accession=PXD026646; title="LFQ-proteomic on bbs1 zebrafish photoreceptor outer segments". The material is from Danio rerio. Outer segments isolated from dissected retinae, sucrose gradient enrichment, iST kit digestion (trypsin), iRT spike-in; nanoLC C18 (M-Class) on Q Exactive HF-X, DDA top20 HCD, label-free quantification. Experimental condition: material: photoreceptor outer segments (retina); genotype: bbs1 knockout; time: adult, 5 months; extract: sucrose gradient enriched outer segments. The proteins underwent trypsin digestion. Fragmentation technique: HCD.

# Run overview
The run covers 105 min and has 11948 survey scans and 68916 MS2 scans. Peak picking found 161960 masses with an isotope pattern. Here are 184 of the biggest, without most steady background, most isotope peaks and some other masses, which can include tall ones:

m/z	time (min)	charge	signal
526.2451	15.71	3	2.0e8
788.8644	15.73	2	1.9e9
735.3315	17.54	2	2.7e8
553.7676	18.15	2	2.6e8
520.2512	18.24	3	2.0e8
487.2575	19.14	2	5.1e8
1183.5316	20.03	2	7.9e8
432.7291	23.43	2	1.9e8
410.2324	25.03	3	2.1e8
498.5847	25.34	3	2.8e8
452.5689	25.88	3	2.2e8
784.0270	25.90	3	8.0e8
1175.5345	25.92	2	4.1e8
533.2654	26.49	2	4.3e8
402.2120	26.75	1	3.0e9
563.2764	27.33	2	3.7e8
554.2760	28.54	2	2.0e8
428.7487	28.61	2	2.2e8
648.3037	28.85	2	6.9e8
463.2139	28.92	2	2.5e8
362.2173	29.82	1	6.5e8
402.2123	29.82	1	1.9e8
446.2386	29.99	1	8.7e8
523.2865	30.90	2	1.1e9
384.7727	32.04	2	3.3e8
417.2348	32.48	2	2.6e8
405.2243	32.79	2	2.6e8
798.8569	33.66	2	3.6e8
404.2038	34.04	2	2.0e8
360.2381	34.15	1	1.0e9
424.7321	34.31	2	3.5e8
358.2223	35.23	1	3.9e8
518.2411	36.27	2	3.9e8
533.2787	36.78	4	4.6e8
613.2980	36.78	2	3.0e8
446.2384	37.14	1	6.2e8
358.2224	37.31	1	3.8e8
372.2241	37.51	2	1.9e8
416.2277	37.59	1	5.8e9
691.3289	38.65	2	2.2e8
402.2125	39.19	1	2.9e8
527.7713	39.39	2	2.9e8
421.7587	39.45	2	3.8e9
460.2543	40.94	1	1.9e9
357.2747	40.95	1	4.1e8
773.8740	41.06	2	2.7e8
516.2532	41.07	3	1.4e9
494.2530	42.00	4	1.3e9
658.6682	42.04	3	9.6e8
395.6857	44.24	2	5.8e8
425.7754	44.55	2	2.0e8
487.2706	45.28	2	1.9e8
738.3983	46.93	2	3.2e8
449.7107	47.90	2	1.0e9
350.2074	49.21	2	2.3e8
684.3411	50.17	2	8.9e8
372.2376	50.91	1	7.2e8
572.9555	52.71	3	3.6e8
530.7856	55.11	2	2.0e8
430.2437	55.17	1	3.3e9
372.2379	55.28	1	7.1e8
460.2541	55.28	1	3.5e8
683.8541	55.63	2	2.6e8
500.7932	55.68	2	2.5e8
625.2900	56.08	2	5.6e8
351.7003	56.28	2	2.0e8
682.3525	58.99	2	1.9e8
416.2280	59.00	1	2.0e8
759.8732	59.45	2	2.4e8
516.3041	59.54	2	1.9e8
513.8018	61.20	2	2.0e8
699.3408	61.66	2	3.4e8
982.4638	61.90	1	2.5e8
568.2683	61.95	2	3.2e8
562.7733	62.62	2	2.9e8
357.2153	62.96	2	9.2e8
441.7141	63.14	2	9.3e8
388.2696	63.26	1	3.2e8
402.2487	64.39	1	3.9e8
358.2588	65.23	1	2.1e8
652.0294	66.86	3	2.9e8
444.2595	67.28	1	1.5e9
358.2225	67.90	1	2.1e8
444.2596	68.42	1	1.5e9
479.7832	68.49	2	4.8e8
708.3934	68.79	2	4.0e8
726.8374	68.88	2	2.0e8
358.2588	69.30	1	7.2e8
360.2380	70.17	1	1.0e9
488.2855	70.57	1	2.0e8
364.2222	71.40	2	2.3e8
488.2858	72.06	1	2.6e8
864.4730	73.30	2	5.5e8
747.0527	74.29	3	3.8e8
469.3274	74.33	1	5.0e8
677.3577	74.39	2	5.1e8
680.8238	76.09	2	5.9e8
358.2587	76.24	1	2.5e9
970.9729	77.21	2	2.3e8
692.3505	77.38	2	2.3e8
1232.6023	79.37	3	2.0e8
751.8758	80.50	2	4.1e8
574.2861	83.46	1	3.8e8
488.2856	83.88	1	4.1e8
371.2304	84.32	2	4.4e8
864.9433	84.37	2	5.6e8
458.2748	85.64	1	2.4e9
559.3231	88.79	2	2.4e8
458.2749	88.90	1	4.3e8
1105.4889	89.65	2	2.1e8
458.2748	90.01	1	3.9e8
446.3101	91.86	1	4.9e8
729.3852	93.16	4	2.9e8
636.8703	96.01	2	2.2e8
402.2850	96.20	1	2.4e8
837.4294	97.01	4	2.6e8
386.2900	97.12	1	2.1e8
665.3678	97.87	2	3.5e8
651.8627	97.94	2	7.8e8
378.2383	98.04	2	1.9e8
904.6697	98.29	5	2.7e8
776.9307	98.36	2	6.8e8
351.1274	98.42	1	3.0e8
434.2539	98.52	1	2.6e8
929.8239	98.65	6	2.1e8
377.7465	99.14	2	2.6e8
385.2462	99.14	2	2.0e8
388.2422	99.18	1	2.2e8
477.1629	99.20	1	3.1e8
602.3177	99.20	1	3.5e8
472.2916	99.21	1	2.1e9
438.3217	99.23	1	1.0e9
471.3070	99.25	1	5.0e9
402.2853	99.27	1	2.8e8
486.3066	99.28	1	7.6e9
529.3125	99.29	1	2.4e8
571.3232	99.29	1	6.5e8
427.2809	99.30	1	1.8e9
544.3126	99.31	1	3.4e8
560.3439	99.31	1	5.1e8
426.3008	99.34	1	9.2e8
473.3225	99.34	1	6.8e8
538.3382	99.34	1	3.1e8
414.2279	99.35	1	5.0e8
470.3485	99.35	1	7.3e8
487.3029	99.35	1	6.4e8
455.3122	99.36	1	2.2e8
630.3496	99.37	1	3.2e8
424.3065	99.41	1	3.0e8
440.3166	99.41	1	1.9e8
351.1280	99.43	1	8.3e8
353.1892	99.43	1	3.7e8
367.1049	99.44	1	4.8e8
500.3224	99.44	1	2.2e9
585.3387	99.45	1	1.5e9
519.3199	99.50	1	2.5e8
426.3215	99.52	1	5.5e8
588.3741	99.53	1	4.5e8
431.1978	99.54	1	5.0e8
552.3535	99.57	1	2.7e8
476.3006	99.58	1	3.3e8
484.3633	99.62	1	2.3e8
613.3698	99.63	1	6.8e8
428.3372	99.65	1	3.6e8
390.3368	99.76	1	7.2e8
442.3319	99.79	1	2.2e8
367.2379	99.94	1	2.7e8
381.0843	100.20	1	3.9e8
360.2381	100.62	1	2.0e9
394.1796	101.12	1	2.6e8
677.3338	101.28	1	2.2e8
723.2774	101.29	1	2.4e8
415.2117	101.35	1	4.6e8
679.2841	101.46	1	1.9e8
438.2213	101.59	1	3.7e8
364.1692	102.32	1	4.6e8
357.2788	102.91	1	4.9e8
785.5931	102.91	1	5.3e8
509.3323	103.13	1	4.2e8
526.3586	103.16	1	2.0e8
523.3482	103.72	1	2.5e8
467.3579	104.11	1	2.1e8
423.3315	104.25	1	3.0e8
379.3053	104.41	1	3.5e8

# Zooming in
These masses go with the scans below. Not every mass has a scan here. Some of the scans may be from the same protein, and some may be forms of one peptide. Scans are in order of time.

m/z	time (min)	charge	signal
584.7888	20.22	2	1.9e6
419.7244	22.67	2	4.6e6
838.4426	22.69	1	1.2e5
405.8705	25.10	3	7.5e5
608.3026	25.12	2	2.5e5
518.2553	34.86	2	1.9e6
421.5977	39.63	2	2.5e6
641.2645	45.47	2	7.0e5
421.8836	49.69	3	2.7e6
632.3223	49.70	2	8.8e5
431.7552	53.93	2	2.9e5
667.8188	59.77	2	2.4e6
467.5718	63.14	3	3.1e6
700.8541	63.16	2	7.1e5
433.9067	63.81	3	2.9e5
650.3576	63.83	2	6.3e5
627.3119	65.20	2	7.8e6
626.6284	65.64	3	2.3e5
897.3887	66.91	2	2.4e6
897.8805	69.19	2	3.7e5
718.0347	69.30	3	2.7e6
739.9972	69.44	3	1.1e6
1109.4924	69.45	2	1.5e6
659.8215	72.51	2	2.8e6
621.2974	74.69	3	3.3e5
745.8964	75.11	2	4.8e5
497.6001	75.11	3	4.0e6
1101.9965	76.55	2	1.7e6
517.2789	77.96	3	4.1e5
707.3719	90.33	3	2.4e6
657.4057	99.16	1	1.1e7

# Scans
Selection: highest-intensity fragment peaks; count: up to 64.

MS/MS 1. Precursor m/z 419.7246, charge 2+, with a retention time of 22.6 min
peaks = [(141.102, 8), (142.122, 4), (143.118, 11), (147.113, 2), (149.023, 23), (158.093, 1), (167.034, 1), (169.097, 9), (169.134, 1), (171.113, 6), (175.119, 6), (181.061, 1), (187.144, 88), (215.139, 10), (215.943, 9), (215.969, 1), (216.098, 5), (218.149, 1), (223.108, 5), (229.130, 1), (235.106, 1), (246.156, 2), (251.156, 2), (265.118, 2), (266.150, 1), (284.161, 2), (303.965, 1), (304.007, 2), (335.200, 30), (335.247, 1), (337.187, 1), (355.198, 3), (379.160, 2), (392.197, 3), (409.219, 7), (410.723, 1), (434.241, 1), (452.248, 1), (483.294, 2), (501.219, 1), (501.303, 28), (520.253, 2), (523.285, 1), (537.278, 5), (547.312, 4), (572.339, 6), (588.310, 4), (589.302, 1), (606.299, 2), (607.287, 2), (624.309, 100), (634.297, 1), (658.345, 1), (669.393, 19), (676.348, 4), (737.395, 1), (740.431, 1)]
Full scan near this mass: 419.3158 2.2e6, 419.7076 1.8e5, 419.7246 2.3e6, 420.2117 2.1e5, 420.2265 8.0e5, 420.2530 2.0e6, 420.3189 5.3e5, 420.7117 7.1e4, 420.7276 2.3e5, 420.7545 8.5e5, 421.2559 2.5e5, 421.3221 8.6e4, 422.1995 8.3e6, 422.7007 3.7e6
ID: TISQYAR
Certainty: confident
Alternatives: -
What each peak is: {"175.119": "y1", "246.156": "y2", "409.219": "y3", "537.278": "y4", "624.309": "y5", "737.395": "y6", "215.139": "b2", "158.093": "y1-NH3", "229.130": "y2-NH3", "392.197": "y3-NH3", "520.253": "y4-NH3", "606.299": "y5-H2O", "607.287": "y5-NH3", "284.161": "b3-H2O", "187.144": "a2", "410.723": "parent-H2O^2", "216.098": "int. SQ", "235.106": "int. YA", "379.160": "int. SQY"}

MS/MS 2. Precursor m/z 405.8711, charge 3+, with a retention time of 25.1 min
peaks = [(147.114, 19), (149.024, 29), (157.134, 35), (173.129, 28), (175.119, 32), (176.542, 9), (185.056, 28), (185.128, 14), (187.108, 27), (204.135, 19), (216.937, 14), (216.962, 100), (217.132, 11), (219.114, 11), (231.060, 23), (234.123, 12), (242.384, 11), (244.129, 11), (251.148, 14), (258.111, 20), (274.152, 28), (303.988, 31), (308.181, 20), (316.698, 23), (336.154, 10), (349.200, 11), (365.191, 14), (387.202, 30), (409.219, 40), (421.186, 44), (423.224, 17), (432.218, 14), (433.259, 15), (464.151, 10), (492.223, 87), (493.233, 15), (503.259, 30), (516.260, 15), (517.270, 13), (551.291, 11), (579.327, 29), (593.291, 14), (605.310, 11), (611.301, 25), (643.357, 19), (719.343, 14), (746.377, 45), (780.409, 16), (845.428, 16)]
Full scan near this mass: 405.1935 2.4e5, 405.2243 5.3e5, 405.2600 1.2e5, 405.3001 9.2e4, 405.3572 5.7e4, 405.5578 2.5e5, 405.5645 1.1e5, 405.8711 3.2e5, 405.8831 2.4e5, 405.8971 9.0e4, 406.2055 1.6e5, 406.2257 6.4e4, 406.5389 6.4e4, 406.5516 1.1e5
ID: M(ox)VIHNIAGC(cam)GK
Certainty: confident
Alternatives: -
What each peak is: {"147.114": "y1", "204.135": "y2", "421.186": "y4", "492.223": "y5", "605.310": "y6", "719.343": "y7", "611.301": "b5", "187.108": "y2-NH3", "433.259": "b4-CH4SO", "593.291": "b5-H2O", "219.114": "a2"}

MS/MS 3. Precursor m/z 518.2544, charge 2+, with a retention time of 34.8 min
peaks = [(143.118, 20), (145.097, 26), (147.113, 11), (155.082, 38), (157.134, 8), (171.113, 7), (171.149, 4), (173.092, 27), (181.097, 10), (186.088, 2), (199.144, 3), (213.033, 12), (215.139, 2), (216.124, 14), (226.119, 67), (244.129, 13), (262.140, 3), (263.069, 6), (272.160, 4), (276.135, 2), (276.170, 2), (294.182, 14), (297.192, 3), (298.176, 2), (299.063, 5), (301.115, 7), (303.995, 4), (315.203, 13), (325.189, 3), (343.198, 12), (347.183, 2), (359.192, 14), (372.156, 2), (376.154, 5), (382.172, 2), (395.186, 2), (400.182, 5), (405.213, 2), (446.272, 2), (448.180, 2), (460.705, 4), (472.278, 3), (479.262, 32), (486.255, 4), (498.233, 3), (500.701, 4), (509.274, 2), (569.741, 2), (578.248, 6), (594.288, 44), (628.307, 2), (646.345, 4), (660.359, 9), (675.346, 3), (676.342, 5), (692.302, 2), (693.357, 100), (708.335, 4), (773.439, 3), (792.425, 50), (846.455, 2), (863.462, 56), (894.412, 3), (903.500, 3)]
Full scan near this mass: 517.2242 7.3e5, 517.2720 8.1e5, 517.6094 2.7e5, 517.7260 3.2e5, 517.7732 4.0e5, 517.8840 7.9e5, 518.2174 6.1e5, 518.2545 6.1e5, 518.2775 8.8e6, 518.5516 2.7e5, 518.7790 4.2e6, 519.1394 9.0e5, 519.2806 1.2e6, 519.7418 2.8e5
ID: M(ox)DLSTLPDK
Certainty: fairly confident
Alternatives: -
What each peak is: {"147.113": "y1", "262.140": "y2", "359.192": "y3", "472.278": "y4", "660.359": "y6", "773.439": "y7", "263.069": "b2", "376.154": "b3", "244.129": "y2-H2O", "486.255": "parent-CH4SO^2"}
Apparently also in the isolation window: ATAVVDGQFK, 2+, precursor 518.28. Ions: b2 173.092, y2 294.182, b4 343.198, y4 479.262, y5 594.288, y6 693.357, y7 792.425, y8 863.462

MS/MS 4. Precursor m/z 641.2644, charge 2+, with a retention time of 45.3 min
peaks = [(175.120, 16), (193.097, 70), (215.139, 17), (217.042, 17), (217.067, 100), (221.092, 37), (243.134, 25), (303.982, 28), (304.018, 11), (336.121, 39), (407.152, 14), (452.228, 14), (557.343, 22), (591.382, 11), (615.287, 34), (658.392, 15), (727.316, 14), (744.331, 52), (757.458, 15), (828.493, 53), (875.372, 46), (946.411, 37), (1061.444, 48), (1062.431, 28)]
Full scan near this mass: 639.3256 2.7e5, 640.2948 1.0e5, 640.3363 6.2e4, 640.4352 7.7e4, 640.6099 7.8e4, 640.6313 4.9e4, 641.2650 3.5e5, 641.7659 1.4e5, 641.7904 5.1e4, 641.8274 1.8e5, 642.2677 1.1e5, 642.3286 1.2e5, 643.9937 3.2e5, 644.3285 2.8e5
ID: GYDAMEYYNR
Certainty: confident
Alternatives: -
What each peak is: {"175.120": "y1", "452.228": "y3", "615.287": "y4", "744.331": "y5", "875.372": "y6", "946.411": "y7", "1061.444": "y8", "221.092": "b2", "336.121": "b3", "407.152": "b4", "727.316": "y5-NH3", "193.097": "a2"}

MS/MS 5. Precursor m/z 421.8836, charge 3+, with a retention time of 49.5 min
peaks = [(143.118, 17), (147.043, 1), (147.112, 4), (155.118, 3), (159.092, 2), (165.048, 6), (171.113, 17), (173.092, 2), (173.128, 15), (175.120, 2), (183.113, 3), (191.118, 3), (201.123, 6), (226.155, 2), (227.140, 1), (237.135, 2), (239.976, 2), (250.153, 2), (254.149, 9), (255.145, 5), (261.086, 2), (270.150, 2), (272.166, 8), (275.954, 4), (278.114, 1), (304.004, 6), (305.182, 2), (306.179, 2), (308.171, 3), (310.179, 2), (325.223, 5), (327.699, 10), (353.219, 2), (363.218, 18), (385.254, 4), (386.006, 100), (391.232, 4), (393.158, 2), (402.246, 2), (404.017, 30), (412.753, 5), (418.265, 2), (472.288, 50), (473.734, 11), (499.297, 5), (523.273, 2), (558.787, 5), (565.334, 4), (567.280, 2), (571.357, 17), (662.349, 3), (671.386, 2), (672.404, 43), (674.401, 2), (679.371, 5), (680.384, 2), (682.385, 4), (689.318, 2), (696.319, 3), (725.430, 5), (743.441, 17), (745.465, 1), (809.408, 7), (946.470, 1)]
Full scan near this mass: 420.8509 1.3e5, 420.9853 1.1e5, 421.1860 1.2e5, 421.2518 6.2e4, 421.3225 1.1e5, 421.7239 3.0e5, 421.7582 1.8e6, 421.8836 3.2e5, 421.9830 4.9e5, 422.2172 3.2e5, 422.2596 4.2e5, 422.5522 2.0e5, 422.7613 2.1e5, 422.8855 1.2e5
ID: FAVHLEEQYK
Certainty: fairly confident
Alternatives: -
What each peak is: {"147.112": "y1", "310.179": "y2", "567.280": "y4", "696.319": "y5", "809.408": "y6", "946.470": "y7", "473.734": "y7^2", "523.273": "y8^2", "558.787": "y9^2", "191.118": "a2"}
Apparently also in the isolation window: VATVSLPR, 2+, precursor 421.76. Ions: b2 171.113, y1 175.120, y3 385.254, y4 472.288, y5 571.357, y6 672.404, y7 743.441

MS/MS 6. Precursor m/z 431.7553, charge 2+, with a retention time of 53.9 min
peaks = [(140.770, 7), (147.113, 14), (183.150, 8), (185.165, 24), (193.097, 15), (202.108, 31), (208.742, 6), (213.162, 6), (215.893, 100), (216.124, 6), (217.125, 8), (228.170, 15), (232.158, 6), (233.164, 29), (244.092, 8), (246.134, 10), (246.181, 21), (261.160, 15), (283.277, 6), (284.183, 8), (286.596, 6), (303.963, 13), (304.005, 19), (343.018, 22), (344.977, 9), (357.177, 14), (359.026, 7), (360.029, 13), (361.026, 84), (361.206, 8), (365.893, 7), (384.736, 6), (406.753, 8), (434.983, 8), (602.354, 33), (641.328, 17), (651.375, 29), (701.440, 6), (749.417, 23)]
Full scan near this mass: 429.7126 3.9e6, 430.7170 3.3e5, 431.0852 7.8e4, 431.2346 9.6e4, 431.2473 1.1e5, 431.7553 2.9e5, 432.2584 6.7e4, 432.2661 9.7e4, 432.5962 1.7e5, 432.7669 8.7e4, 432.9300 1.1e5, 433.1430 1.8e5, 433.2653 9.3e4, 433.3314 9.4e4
ID: IFLQDVK
Certainty: leaning
Alternatives: -
What each peak is: {"147.113": "y1", "246.181": "y2", "361.206": "y3", "602.354": "y5", "749.417": "y6", "261.160": "b2", "228.170": "y2-H2O", "233.164": "a2", "357.177": "int. LQD"}

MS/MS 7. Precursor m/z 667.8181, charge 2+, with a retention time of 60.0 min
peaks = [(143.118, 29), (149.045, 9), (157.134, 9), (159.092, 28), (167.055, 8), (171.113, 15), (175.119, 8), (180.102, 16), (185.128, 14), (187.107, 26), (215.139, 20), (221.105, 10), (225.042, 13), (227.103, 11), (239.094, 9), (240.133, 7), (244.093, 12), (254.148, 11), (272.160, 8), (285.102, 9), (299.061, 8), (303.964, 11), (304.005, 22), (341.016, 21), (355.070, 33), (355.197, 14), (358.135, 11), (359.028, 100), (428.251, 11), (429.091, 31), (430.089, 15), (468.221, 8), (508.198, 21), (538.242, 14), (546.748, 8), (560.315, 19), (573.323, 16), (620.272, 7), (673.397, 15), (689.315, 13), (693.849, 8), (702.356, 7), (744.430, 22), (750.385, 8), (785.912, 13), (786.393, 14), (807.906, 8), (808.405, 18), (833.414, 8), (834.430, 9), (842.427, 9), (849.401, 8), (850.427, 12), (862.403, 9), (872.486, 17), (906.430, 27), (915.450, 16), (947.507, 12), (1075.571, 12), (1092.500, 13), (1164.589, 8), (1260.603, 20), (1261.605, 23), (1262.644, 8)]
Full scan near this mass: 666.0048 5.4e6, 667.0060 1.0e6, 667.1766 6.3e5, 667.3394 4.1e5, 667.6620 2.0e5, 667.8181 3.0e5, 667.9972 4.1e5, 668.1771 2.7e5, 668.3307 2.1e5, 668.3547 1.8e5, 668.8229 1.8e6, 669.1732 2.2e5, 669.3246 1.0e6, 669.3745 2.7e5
ID: EIWGM(ox)EPSLEK
Certainty: confident
Alternatives: -
What each peak is: {"573.323": "y5", "702.356": "y6", "849.401": "y7", "906.430": "y8", "1092.500": "y9", "546.748": "y9^2", "842.427": "y8-CH4SO", "538.242": "y9-NH3^2", "468.221": "b4-H2O", "215.139": "a2", "159.092": "Imm-W"}

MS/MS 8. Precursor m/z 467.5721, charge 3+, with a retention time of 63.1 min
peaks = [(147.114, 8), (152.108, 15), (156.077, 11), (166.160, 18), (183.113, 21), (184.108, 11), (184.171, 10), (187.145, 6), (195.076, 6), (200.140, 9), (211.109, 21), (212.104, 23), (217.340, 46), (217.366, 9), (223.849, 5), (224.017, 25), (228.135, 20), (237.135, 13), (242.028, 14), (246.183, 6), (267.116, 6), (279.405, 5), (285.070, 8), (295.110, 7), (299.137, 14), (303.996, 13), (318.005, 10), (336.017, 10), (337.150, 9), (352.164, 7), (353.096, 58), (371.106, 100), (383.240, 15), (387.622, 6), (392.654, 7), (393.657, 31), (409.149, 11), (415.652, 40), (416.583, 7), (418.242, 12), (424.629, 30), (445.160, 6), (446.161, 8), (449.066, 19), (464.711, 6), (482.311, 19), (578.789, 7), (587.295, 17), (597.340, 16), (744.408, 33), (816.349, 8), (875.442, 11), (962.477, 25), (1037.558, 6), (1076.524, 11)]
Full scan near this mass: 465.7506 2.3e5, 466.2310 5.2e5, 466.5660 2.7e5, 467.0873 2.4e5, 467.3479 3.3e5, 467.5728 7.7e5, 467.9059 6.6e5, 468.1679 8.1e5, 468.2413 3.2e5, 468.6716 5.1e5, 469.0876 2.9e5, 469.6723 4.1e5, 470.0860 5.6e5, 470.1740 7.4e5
ID: INPNSMFDVHVK
Certainty: confident
Alternatives: -
What each peak is: {"147.114": "y1", "246.183": "y2", "383.240": "y3", "482.311": "y4", "597.340": "y5", "744.408": "y6", "875.442": "y7", "962.477": "y8", "1076.524": "y9", "587.295": "y10^2", "228.135": "b2", "211.109": "b2-NH3", "200.140": "a2", "299.137": "int. PNS", "352.164": "int. DVH"}

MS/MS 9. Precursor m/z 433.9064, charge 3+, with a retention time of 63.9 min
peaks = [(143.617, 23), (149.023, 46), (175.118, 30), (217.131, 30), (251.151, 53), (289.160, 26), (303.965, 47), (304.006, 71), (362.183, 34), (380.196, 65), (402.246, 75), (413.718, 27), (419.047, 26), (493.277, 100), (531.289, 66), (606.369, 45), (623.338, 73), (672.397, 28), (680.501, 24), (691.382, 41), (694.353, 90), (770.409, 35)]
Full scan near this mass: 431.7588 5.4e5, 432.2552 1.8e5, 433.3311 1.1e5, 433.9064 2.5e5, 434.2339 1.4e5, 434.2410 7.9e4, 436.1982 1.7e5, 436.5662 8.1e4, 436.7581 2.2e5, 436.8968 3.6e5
ID: HLEIIYEINR
Certainty: confident
Alternatives: -
What each peak is: {"175.118": "y1", "289.160": "y2", "402.246": "y3", "531.289": "y4", "694.353": "y5", "251.151": "b2", "380.196": "b3", "493.277": "b4", "606.369": "b5", "362.183": "b3-H2O"}

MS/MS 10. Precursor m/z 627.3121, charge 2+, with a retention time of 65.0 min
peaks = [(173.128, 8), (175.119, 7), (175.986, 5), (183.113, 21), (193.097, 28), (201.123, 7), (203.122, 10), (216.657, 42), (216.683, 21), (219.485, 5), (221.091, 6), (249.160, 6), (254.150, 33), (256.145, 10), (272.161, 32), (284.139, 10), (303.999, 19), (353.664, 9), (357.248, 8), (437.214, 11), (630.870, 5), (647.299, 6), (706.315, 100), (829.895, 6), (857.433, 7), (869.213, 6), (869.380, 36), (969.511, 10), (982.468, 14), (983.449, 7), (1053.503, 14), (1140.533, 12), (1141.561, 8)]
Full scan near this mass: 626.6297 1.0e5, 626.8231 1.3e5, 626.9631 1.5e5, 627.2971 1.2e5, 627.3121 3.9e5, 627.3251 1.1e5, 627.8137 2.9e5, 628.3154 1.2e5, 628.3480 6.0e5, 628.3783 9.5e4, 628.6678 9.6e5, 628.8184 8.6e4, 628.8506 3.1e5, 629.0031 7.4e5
ID: ISALYPGDFDR
Certainty: confident
Alternatives: -
What each peak is: {"175.119": "y1", "437.214": "y3", "706.315": "y6", "353.664": "y6^2", "869.380": "y7", "982.468": "y8", "1053.503": "y9", "1140.533": "y10", "201.123": "b2", "272.161": "b3", "183.113": "b2-H2O", "254.150": "b3-H2O", "173.128": "a2"}

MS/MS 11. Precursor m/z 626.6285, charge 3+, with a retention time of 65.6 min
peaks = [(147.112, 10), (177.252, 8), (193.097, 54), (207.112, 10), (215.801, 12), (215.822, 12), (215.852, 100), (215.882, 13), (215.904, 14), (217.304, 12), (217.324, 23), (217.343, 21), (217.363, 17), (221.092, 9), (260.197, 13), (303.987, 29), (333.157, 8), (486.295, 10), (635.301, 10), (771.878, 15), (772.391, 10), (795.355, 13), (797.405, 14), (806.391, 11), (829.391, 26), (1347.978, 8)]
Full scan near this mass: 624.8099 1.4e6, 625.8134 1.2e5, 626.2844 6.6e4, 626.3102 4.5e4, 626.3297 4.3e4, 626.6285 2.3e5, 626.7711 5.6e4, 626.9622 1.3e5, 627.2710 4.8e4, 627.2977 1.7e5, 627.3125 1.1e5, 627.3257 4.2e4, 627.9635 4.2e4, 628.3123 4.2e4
ID: GYDAM(ox)EYYNRIPELK
Certainty: fairly confident
Alternatives: -
What each peak is: {"147.112": "y1", "260.197": "y2", "486.295": "y4", "771.878": "y12^2", "829.391": "y13^2", "221.092": "b2", "193.097": "a2"}

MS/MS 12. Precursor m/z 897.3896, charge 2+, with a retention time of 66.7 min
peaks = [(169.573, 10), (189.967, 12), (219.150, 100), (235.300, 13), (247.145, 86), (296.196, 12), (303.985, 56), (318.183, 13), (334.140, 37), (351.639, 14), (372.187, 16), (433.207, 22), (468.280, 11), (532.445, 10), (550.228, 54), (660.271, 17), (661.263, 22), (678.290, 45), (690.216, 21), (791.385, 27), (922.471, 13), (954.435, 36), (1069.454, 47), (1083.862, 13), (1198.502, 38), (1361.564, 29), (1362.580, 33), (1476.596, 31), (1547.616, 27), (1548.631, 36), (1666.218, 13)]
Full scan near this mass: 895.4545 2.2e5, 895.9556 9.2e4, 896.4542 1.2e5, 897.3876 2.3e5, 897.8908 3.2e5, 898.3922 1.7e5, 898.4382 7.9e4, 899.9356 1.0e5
ID: VFADYEDYIQC(cam)QDK
Certainty: confident
Alternatives: -
What each peak is: {"550.228": "y4", "678.290": "y5", "791.385": "y6", "954.435": "y7", "1069.454": "y8", "1198.502": "y9", "1361.564": "y10", "1476.596": "y11", "1547.616": "y12", "247.145": "b2", "318.183": "b3", "433.207": "b4", "372.187": "y3-H2O", "660.271": "y5-H2O", "661.263": "y5-NH3", "219.150": "a2", "334.140": "int. FAD", "1548.631": "y12 M+1"}

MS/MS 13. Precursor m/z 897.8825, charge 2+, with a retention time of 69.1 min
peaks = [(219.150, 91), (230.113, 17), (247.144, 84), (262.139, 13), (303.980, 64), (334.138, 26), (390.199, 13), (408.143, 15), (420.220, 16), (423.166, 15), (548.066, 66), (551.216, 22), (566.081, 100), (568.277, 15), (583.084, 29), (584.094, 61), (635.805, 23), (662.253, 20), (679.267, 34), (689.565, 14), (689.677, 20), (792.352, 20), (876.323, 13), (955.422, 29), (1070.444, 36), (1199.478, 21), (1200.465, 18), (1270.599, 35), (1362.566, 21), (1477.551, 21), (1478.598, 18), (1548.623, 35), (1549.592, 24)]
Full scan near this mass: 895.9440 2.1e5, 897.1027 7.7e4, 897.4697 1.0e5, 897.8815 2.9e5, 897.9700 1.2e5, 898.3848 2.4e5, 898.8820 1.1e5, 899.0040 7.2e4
Against scan 12, the neutral mass is about 0.99 Da heavier. Shared peaks include scan 12's b2. Shifted by that mass: scan 12's y4 to 551.216, y5 to 679.267, y6 to 792.352, y7 to 955.422, y8 to 1070.444.
ID: VFADYEDYIQC(cam)Q(deam)DK
Certainty: fairly confident
Alternatives: -
What each peak is: {"262.139": "y2", "551.216": "y4", "679.267": "y5", "792.352": "y6", "955.422": "y7", "1070.444": "y8", "1199.478": "y9", "1362.566": "y10", "1477.551": "y11", "1548.623": "y12", "247.144": "b2", "662.253": "y5-NH3", "219.150": "a2", "334.138": "int. FAD"}

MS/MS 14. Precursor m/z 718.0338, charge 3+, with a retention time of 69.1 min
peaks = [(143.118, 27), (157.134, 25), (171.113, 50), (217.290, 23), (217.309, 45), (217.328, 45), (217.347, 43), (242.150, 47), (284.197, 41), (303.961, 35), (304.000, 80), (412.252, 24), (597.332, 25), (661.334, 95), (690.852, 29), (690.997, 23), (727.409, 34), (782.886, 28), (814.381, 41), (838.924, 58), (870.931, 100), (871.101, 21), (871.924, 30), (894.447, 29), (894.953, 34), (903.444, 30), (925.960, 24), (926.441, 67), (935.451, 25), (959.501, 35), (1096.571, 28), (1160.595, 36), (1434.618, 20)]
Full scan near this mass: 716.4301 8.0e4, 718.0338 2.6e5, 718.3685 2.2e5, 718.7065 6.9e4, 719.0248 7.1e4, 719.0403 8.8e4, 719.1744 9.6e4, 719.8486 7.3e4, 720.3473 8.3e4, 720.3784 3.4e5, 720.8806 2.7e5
ID: VAIQLNDTHPAM(ox)AIPELM(ox)R
Certainty: fairly confident
Alternatives: -
What each peak is: {"661.334": "y5", "814.381": "y14^2", "870.931": "y15^2", "171.113": "b2", "284.197": "b3", "412.252": "b4", "1160.595": "b11", "597.332": "y5-CH4SO", "690.852": "y12-H2O^2", "838.924": "y15-CH4SO^2", "925.960": "y16-H2O^2", "926.441": "y16-NH3^2", "143.118": "a2", "242.150": "int. IQ"}

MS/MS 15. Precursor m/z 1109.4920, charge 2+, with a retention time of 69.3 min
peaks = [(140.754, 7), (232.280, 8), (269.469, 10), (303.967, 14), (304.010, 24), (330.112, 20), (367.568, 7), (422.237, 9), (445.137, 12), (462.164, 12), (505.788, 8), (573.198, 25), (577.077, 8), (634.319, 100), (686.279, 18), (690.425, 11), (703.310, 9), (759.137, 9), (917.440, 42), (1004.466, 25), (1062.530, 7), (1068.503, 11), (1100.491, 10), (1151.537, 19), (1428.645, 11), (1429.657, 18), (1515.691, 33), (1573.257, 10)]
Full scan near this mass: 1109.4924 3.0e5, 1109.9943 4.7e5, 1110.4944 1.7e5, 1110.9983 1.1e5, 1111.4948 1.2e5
ID: QAM(ox)DQISGGYFSPADPDQFK
Certainty: fairly confident
Alternatives: -
What each peak is: {"422.237": "y3", "634.319": "y5", "917.440": "y8", "1004.466": "y9", "1151.537": "y10", "1428.645": "y13", "1515.691": "y14", "462.164": "b4", "703.310": "b6", "330.112": "b3-NH3", "445.137": "b4-NH3", "573.198": "b5-NH3", "686.279": "b6-NH3", "1100.491": "parent-H2O^2", "1429.657": "y13 M+1"}

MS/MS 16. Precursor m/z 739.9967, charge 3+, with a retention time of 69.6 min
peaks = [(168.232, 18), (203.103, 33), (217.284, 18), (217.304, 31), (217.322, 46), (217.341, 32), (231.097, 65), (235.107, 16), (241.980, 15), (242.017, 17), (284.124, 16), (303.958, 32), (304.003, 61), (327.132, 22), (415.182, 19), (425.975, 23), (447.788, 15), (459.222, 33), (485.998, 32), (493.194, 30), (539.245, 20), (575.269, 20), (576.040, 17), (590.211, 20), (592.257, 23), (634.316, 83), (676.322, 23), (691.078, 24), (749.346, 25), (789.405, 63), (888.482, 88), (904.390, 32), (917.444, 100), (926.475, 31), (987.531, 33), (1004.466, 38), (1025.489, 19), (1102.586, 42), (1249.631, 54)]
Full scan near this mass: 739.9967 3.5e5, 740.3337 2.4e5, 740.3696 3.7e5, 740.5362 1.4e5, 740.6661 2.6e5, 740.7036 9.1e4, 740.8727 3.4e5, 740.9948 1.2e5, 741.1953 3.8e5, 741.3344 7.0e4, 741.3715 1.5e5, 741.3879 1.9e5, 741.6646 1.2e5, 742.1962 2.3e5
Same neutral mass as scan 15, in a different charge state and at about the same time. Recurring here: that scan's y5, y8 and y9.
ID: QAM(ox)DQISGGYFSPADPDQFK
Certainty: fairly confident
Alternatives: -
What each peak is: {"634.316": "y5", "749.346": "y6", "917.444": "y8", "459.222": "y8^2", "1004.466": "y9", "904.390": "b9", "284.124": "int. PAD"}

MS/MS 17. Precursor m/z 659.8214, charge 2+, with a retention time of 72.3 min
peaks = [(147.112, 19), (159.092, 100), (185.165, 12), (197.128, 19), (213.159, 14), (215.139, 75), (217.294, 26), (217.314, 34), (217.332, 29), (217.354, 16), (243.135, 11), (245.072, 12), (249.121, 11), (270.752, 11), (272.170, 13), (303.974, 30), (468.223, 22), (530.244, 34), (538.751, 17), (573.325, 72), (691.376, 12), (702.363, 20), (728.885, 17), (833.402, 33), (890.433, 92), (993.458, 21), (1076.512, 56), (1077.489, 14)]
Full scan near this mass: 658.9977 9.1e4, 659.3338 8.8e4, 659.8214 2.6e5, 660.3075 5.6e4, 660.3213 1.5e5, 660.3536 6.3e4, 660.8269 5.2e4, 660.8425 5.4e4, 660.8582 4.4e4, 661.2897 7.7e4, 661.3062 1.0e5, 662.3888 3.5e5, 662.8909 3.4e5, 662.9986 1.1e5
Relative to scan 7, the neutral mass is about 15.99 Da lighter. Recurring here: scan 7's y5 and y6. Moved by the same mass, divided by the ion's charge: scan 7's y7 to 833.402, y8 to 890.433, y9 to 1076.512, y9^2 to 538.751.
ID: EIWGMEPSLEK
Certainty: confident
Alternatives: -
What each peak is: {"147.112": "y1", "573.325": "y5", "702.363": "y6", "833.402": "y7", "890.433": "y8", "1076.512": "y9", "538.751": "y9^2", "243.135": "b2", "530.244": "y9-NH3^2", "468.223": "b4-H2O", "215.139": "a2", "159.092": "Imm-W"}

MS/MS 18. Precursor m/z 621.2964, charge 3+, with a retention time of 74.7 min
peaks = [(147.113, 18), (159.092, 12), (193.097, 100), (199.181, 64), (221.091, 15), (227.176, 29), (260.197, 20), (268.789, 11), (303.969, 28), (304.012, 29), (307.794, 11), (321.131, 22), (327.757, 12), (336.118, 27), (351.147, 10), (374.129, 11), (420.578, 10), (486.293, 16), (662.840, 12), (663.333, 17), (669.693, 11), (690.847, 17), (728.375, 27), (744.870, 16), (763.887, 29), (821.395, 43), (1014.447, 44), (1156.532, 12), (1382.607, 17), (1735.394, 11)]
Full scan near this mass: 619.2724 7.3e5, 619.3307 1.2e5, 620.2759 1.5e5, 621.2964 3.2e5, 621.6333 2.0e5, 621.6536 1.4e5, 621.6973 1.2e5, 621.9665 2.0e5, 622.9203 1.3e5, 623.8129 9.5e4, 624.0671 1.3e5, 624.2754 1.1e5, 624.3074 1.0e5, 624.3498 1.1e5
Compared with scan 11, this peptide measures about 16.00 Da lighter. Recurring here: scan 11's b2, y1, y2 and y4. Shifted by that mass, divided by the ion's charge: scan 11's y12^2 to 763.887, y13^2 to 821.395.
ID: GYDAMEYYNRIPELK
Certainty: confident
Alternatives: -
What each peak is: {"147.113": "y1", "260.197": "y2", "486.293": "y4", "662.840": "y10^2", "728.375": "y11^2", "763.887": "y12^2", "821.395": "y13^2", "221.091": "b2", "336.118": "b3", "193.097": "a2"}

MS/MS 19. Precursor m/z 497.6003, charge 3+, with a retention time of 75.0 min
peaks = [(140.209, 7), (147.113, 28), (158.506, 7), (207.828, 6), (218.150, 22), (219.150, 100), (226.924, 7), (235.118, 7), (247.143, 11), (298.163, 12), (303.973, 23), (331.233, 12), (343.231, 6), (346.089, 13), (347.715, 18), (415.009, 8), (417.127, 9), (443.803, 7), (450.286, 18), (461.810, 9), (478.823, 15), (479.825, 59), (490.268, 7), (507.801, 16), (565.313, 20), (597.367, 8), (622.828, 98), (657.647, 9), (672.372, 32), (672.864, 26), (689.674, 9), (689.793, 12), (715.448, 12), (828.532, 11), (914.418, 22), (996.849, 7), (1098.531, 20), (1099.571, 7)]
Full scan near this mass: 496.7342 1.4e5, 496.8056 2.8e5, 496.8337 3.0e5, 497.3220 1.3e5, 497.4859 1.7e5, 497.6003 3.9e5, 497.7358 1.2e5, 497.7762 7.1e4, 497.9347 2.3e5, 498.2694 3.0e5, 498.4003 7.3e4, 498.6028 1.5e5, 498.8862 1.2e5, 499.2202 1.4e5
ID: FVDDDALIRDIAK
Certainty: confident
Alternatives: -
What each peak is: {"147.113": "y1", "218.150": "y2", "331.233": "y3", "715.448": "y6", "828.532": "y7", "450.286": "y8^2", "507.801": "y9^2", "565.313": "y10^2", "622.828": "y11^2", "672.372": "y12^2", "247.143": "b2", "219.150": "a2", "346.089": "int. DDD", "417.127": "int. DDDA"}

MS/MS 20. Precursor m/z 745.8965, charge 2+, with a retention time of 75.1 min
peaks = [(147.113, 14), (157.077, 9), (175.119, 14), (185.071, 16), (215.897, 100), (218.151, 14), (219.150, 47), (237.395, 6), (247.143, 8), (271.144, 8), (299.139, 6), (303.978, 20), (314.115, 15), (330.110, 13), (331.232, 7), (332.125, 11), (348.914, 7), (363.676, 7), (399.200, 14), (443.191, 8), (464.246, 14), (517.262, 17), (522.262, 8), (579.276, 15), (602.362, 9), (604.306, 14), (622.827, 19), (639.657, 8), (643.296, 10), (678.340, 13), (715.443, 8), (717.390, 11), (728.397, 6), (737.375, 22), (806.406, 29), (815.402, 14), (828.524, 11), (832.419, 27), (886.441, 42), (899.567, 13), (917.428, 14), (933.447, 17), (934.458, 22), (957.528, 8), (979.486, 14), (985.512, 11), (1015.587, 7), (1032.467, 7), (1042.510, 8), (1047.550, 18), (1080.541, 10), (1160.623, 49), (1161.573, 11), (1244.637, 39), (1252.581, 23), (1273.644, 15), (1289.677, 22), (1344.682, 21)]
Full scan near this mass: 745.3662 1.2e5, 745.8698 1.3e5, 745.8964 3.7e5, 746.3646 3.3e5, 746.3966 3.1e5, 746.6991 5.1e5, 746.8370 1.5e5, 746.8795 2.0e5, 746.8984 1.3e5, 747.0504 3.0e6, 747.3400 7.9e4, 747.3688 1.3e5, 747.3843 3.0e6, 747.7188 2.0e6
Same neutral mass as scan 19, in a different charge state and at about the same time. Recurring here: that scan's b2, y1, y2, y3, y6, y7 and y11^2.
ID: FVDDDALIRDIAK
Certainty: confident
Alternatives: -
What each peak is: {"147.113": "y1", "218.151": "y2", "331.232": "y3", "602.362": "y5", "715.443": "y6", "828.524": "y7", "899.567": "y8", "1244.637": "y11", "622.827": "y11^2", "247.143": "b2", "1273.644": "b11", "1344.682": "b12", "219.150": "a2", "737.375": "parent-NH3^2"}
Apparently also in the isolation window: RGTGGVDTAAVGDTFDISNLDR, 3+, precursor 746.36. Ions: y1 175.119, y5 604.306, y6 717.390, b9 815.402, y7 832.419, b10 886.441, y8 979.486, y11 1252.581

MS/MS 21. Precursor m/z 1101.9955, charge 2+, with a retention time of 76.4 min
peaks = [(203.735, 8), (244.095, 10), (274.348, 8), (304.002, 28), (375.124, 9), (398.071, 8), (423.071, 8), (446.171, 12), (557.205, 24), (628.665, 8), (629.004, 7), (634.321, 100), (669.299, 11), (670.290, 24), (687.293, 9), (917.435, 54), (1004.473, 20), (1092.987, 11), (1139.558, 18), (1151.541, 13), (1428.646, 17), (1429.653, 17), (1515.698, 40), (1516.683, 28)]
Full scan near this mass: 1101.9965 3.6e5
ID: QAMDQISGGYFSPADPDQFK selected as M+1
Certainty: fairly confident
Alternatives: -
What each peak is: {"634.321": "y5", "917.435": "y8", "1004.473": "y9", "1151.541": "y10", "1428.646": "y13", "446.171": "b4", "557.205": "b5-NH3", "669.299": "b6-H2O", "670.290": "b6-NH3", "1092.987": "parent-NH3^2", "244.095": "int. DQ", "1429.653": "y13 M+1"}

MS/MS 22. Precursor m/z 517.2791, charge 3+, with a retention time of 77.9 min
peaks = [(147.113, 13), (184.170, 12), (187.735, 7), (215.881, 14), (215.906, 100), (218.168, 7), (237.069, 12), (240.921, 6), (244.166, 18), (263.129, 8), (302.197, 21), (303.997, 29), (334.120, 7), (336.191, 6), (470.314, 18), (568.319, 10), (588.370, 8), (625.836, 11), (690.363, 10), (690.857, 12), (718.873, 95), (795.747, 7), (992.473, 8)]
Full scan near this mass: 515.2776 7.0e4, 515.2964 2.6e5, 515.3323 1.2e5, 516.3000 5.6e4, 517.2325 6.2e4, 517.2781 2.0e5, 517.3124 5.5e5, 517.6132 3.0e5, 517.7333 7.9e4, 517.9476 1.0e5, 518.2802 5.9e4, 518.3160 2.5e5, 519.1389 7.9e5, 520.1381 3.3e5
ID: IGEDYIRDLSQLK
Certainty: confident
Alternatives: -
What each peak is: {"147.113": "y1", "588.370": "y5", "568.319": "y9^2", "625.836": "y10^2", "690.363": "y11^2", "718.873": "y12^2"}

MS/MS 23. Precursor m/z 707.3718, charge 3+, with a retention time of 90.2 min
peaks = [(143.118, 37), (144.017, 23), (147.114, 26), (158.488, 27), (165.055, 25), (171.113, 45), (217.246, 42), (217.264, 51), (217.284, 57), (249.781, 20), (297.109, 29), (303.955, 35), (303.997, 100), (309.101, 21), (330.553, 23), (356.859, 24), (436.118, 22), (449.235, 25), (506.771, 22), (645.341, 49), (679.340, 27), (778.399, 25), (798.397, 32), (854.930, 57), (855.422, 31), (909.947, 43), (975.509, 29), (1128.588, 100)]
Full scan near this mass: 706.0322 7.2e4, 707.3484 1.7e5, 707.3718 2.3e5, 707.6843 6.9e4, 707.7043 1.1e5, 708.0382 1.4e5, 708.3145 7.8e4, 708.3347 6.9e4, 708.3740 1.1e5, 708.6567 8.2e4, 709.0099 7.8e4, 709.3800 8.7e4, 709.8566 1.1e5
Relative to scan 14, this peptide measures about 31.99 Da lighter. Recurring here: that scan's b2. Moved by the same mass, divided by the ion's charge: that scan's y14^2 to 798.397, y15^2 to 854.930.
ID: VAIQLNDTHPAMAIPELMR
Certainty: fairly confident
Alternatives: -
What each peak is: {"645.341": "y5", "1128.588": "y10", "798.397": "y14^2", "854.930": "y15^2", "975.509": "y17^2", "171.113": "b2", "909.947": "y16-H2O^2", "778.399": "b15-NH3^2", "143.118": "a2"}

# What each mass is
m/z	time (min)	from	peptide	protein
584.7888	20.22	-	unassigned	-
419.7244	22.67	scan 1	TISQYAR	pygmb
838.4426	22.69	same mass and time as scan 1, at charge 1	TISQYAR	pygmb
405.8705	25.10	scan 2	M(ox)VIHNIAGC(cam)GK	pygmb
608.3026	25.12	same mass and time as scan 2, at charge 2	M(ox)VIHNIAGC(cam)GK	pygmb
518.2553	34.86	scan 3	M(ox)DLSTLPDK	pygmb
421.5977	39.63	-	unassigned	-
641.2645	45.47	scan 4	GYDAMEYYNR	pygmb
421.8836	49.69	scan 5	FAVHLEEQYK	pygmb
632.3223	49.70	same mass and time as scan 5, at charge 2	FAVHLEEQYK	pygmb
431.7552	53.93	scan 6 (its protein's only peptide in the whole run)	IFLQDVK (uncertain)	fth1a, if the peptide is right (rests on one peptide)
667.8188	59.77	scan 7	EIWGM(ox)EPSLEK	pygmb
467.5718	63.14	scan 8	INPNSMFDVHVK	pygmb
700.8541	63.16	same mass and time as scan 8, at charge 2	INPNSMFDVHVK	pygmb
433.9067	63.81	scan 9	HLEIIYEINR	pygmb
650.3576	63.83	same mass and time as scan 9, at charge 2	HLEIIYEINR	pygmb
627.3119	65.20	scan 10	ISALYPGDFDR	pygmb
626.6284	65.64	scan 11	GYDAM(ox)EYYNRIPELK	pygmb
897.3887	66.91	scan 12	VFADYEDYIQC(cam)QDK	pygmb
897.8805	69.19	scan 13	VFADYEDYIQC(cam)Q(deam)DK	pygmb
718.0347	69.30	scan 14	VAIQLNDTHPAM(ox)AIPELM(ox)R	pygmb
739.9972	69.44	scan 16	QAM(ox)DQISGGYFSPADPDQFK	pygmb
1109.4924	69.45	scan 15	QAM(ox)DQISGGYFSPADPDQFK	pygmb
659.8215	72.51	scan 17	EIWGMEPSLEK	pygmb
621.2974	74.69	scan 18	GYDAMEYYNRIPELK	pygmb
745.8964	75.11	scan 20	FVDDDALIRDIAK	pygmb
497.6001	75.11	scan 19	FVDDDALIRDIAK	pygmb
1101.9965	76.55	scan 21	QAMDQISGGYFSPADPDQFK selected as M+1	pygmb
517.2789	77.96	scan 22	IGEDYIRDLSQLK	pygmb
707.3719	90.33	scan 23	VAIQLNDTHPAMAIPELMR	pygmb
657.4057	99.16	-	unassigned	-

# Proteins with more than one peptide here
- Scans 1, 2, 3, 4, 5, 7, 8, 9, 10, 11, 12, 13, 14, 15, 16, 17, 18, 19, 20, 21, 22 and 23: 15 peptides of Phosphorylase, glycogen, muscle b isoform X1 (pygmb, A0AC58FYK6). These scans cover residues 325-352, 400-409, 415-425, 508-520, 525-537, 546-555, 558-569, 726-760, 774-787, 801-811 and 817-834 of its 842 residues.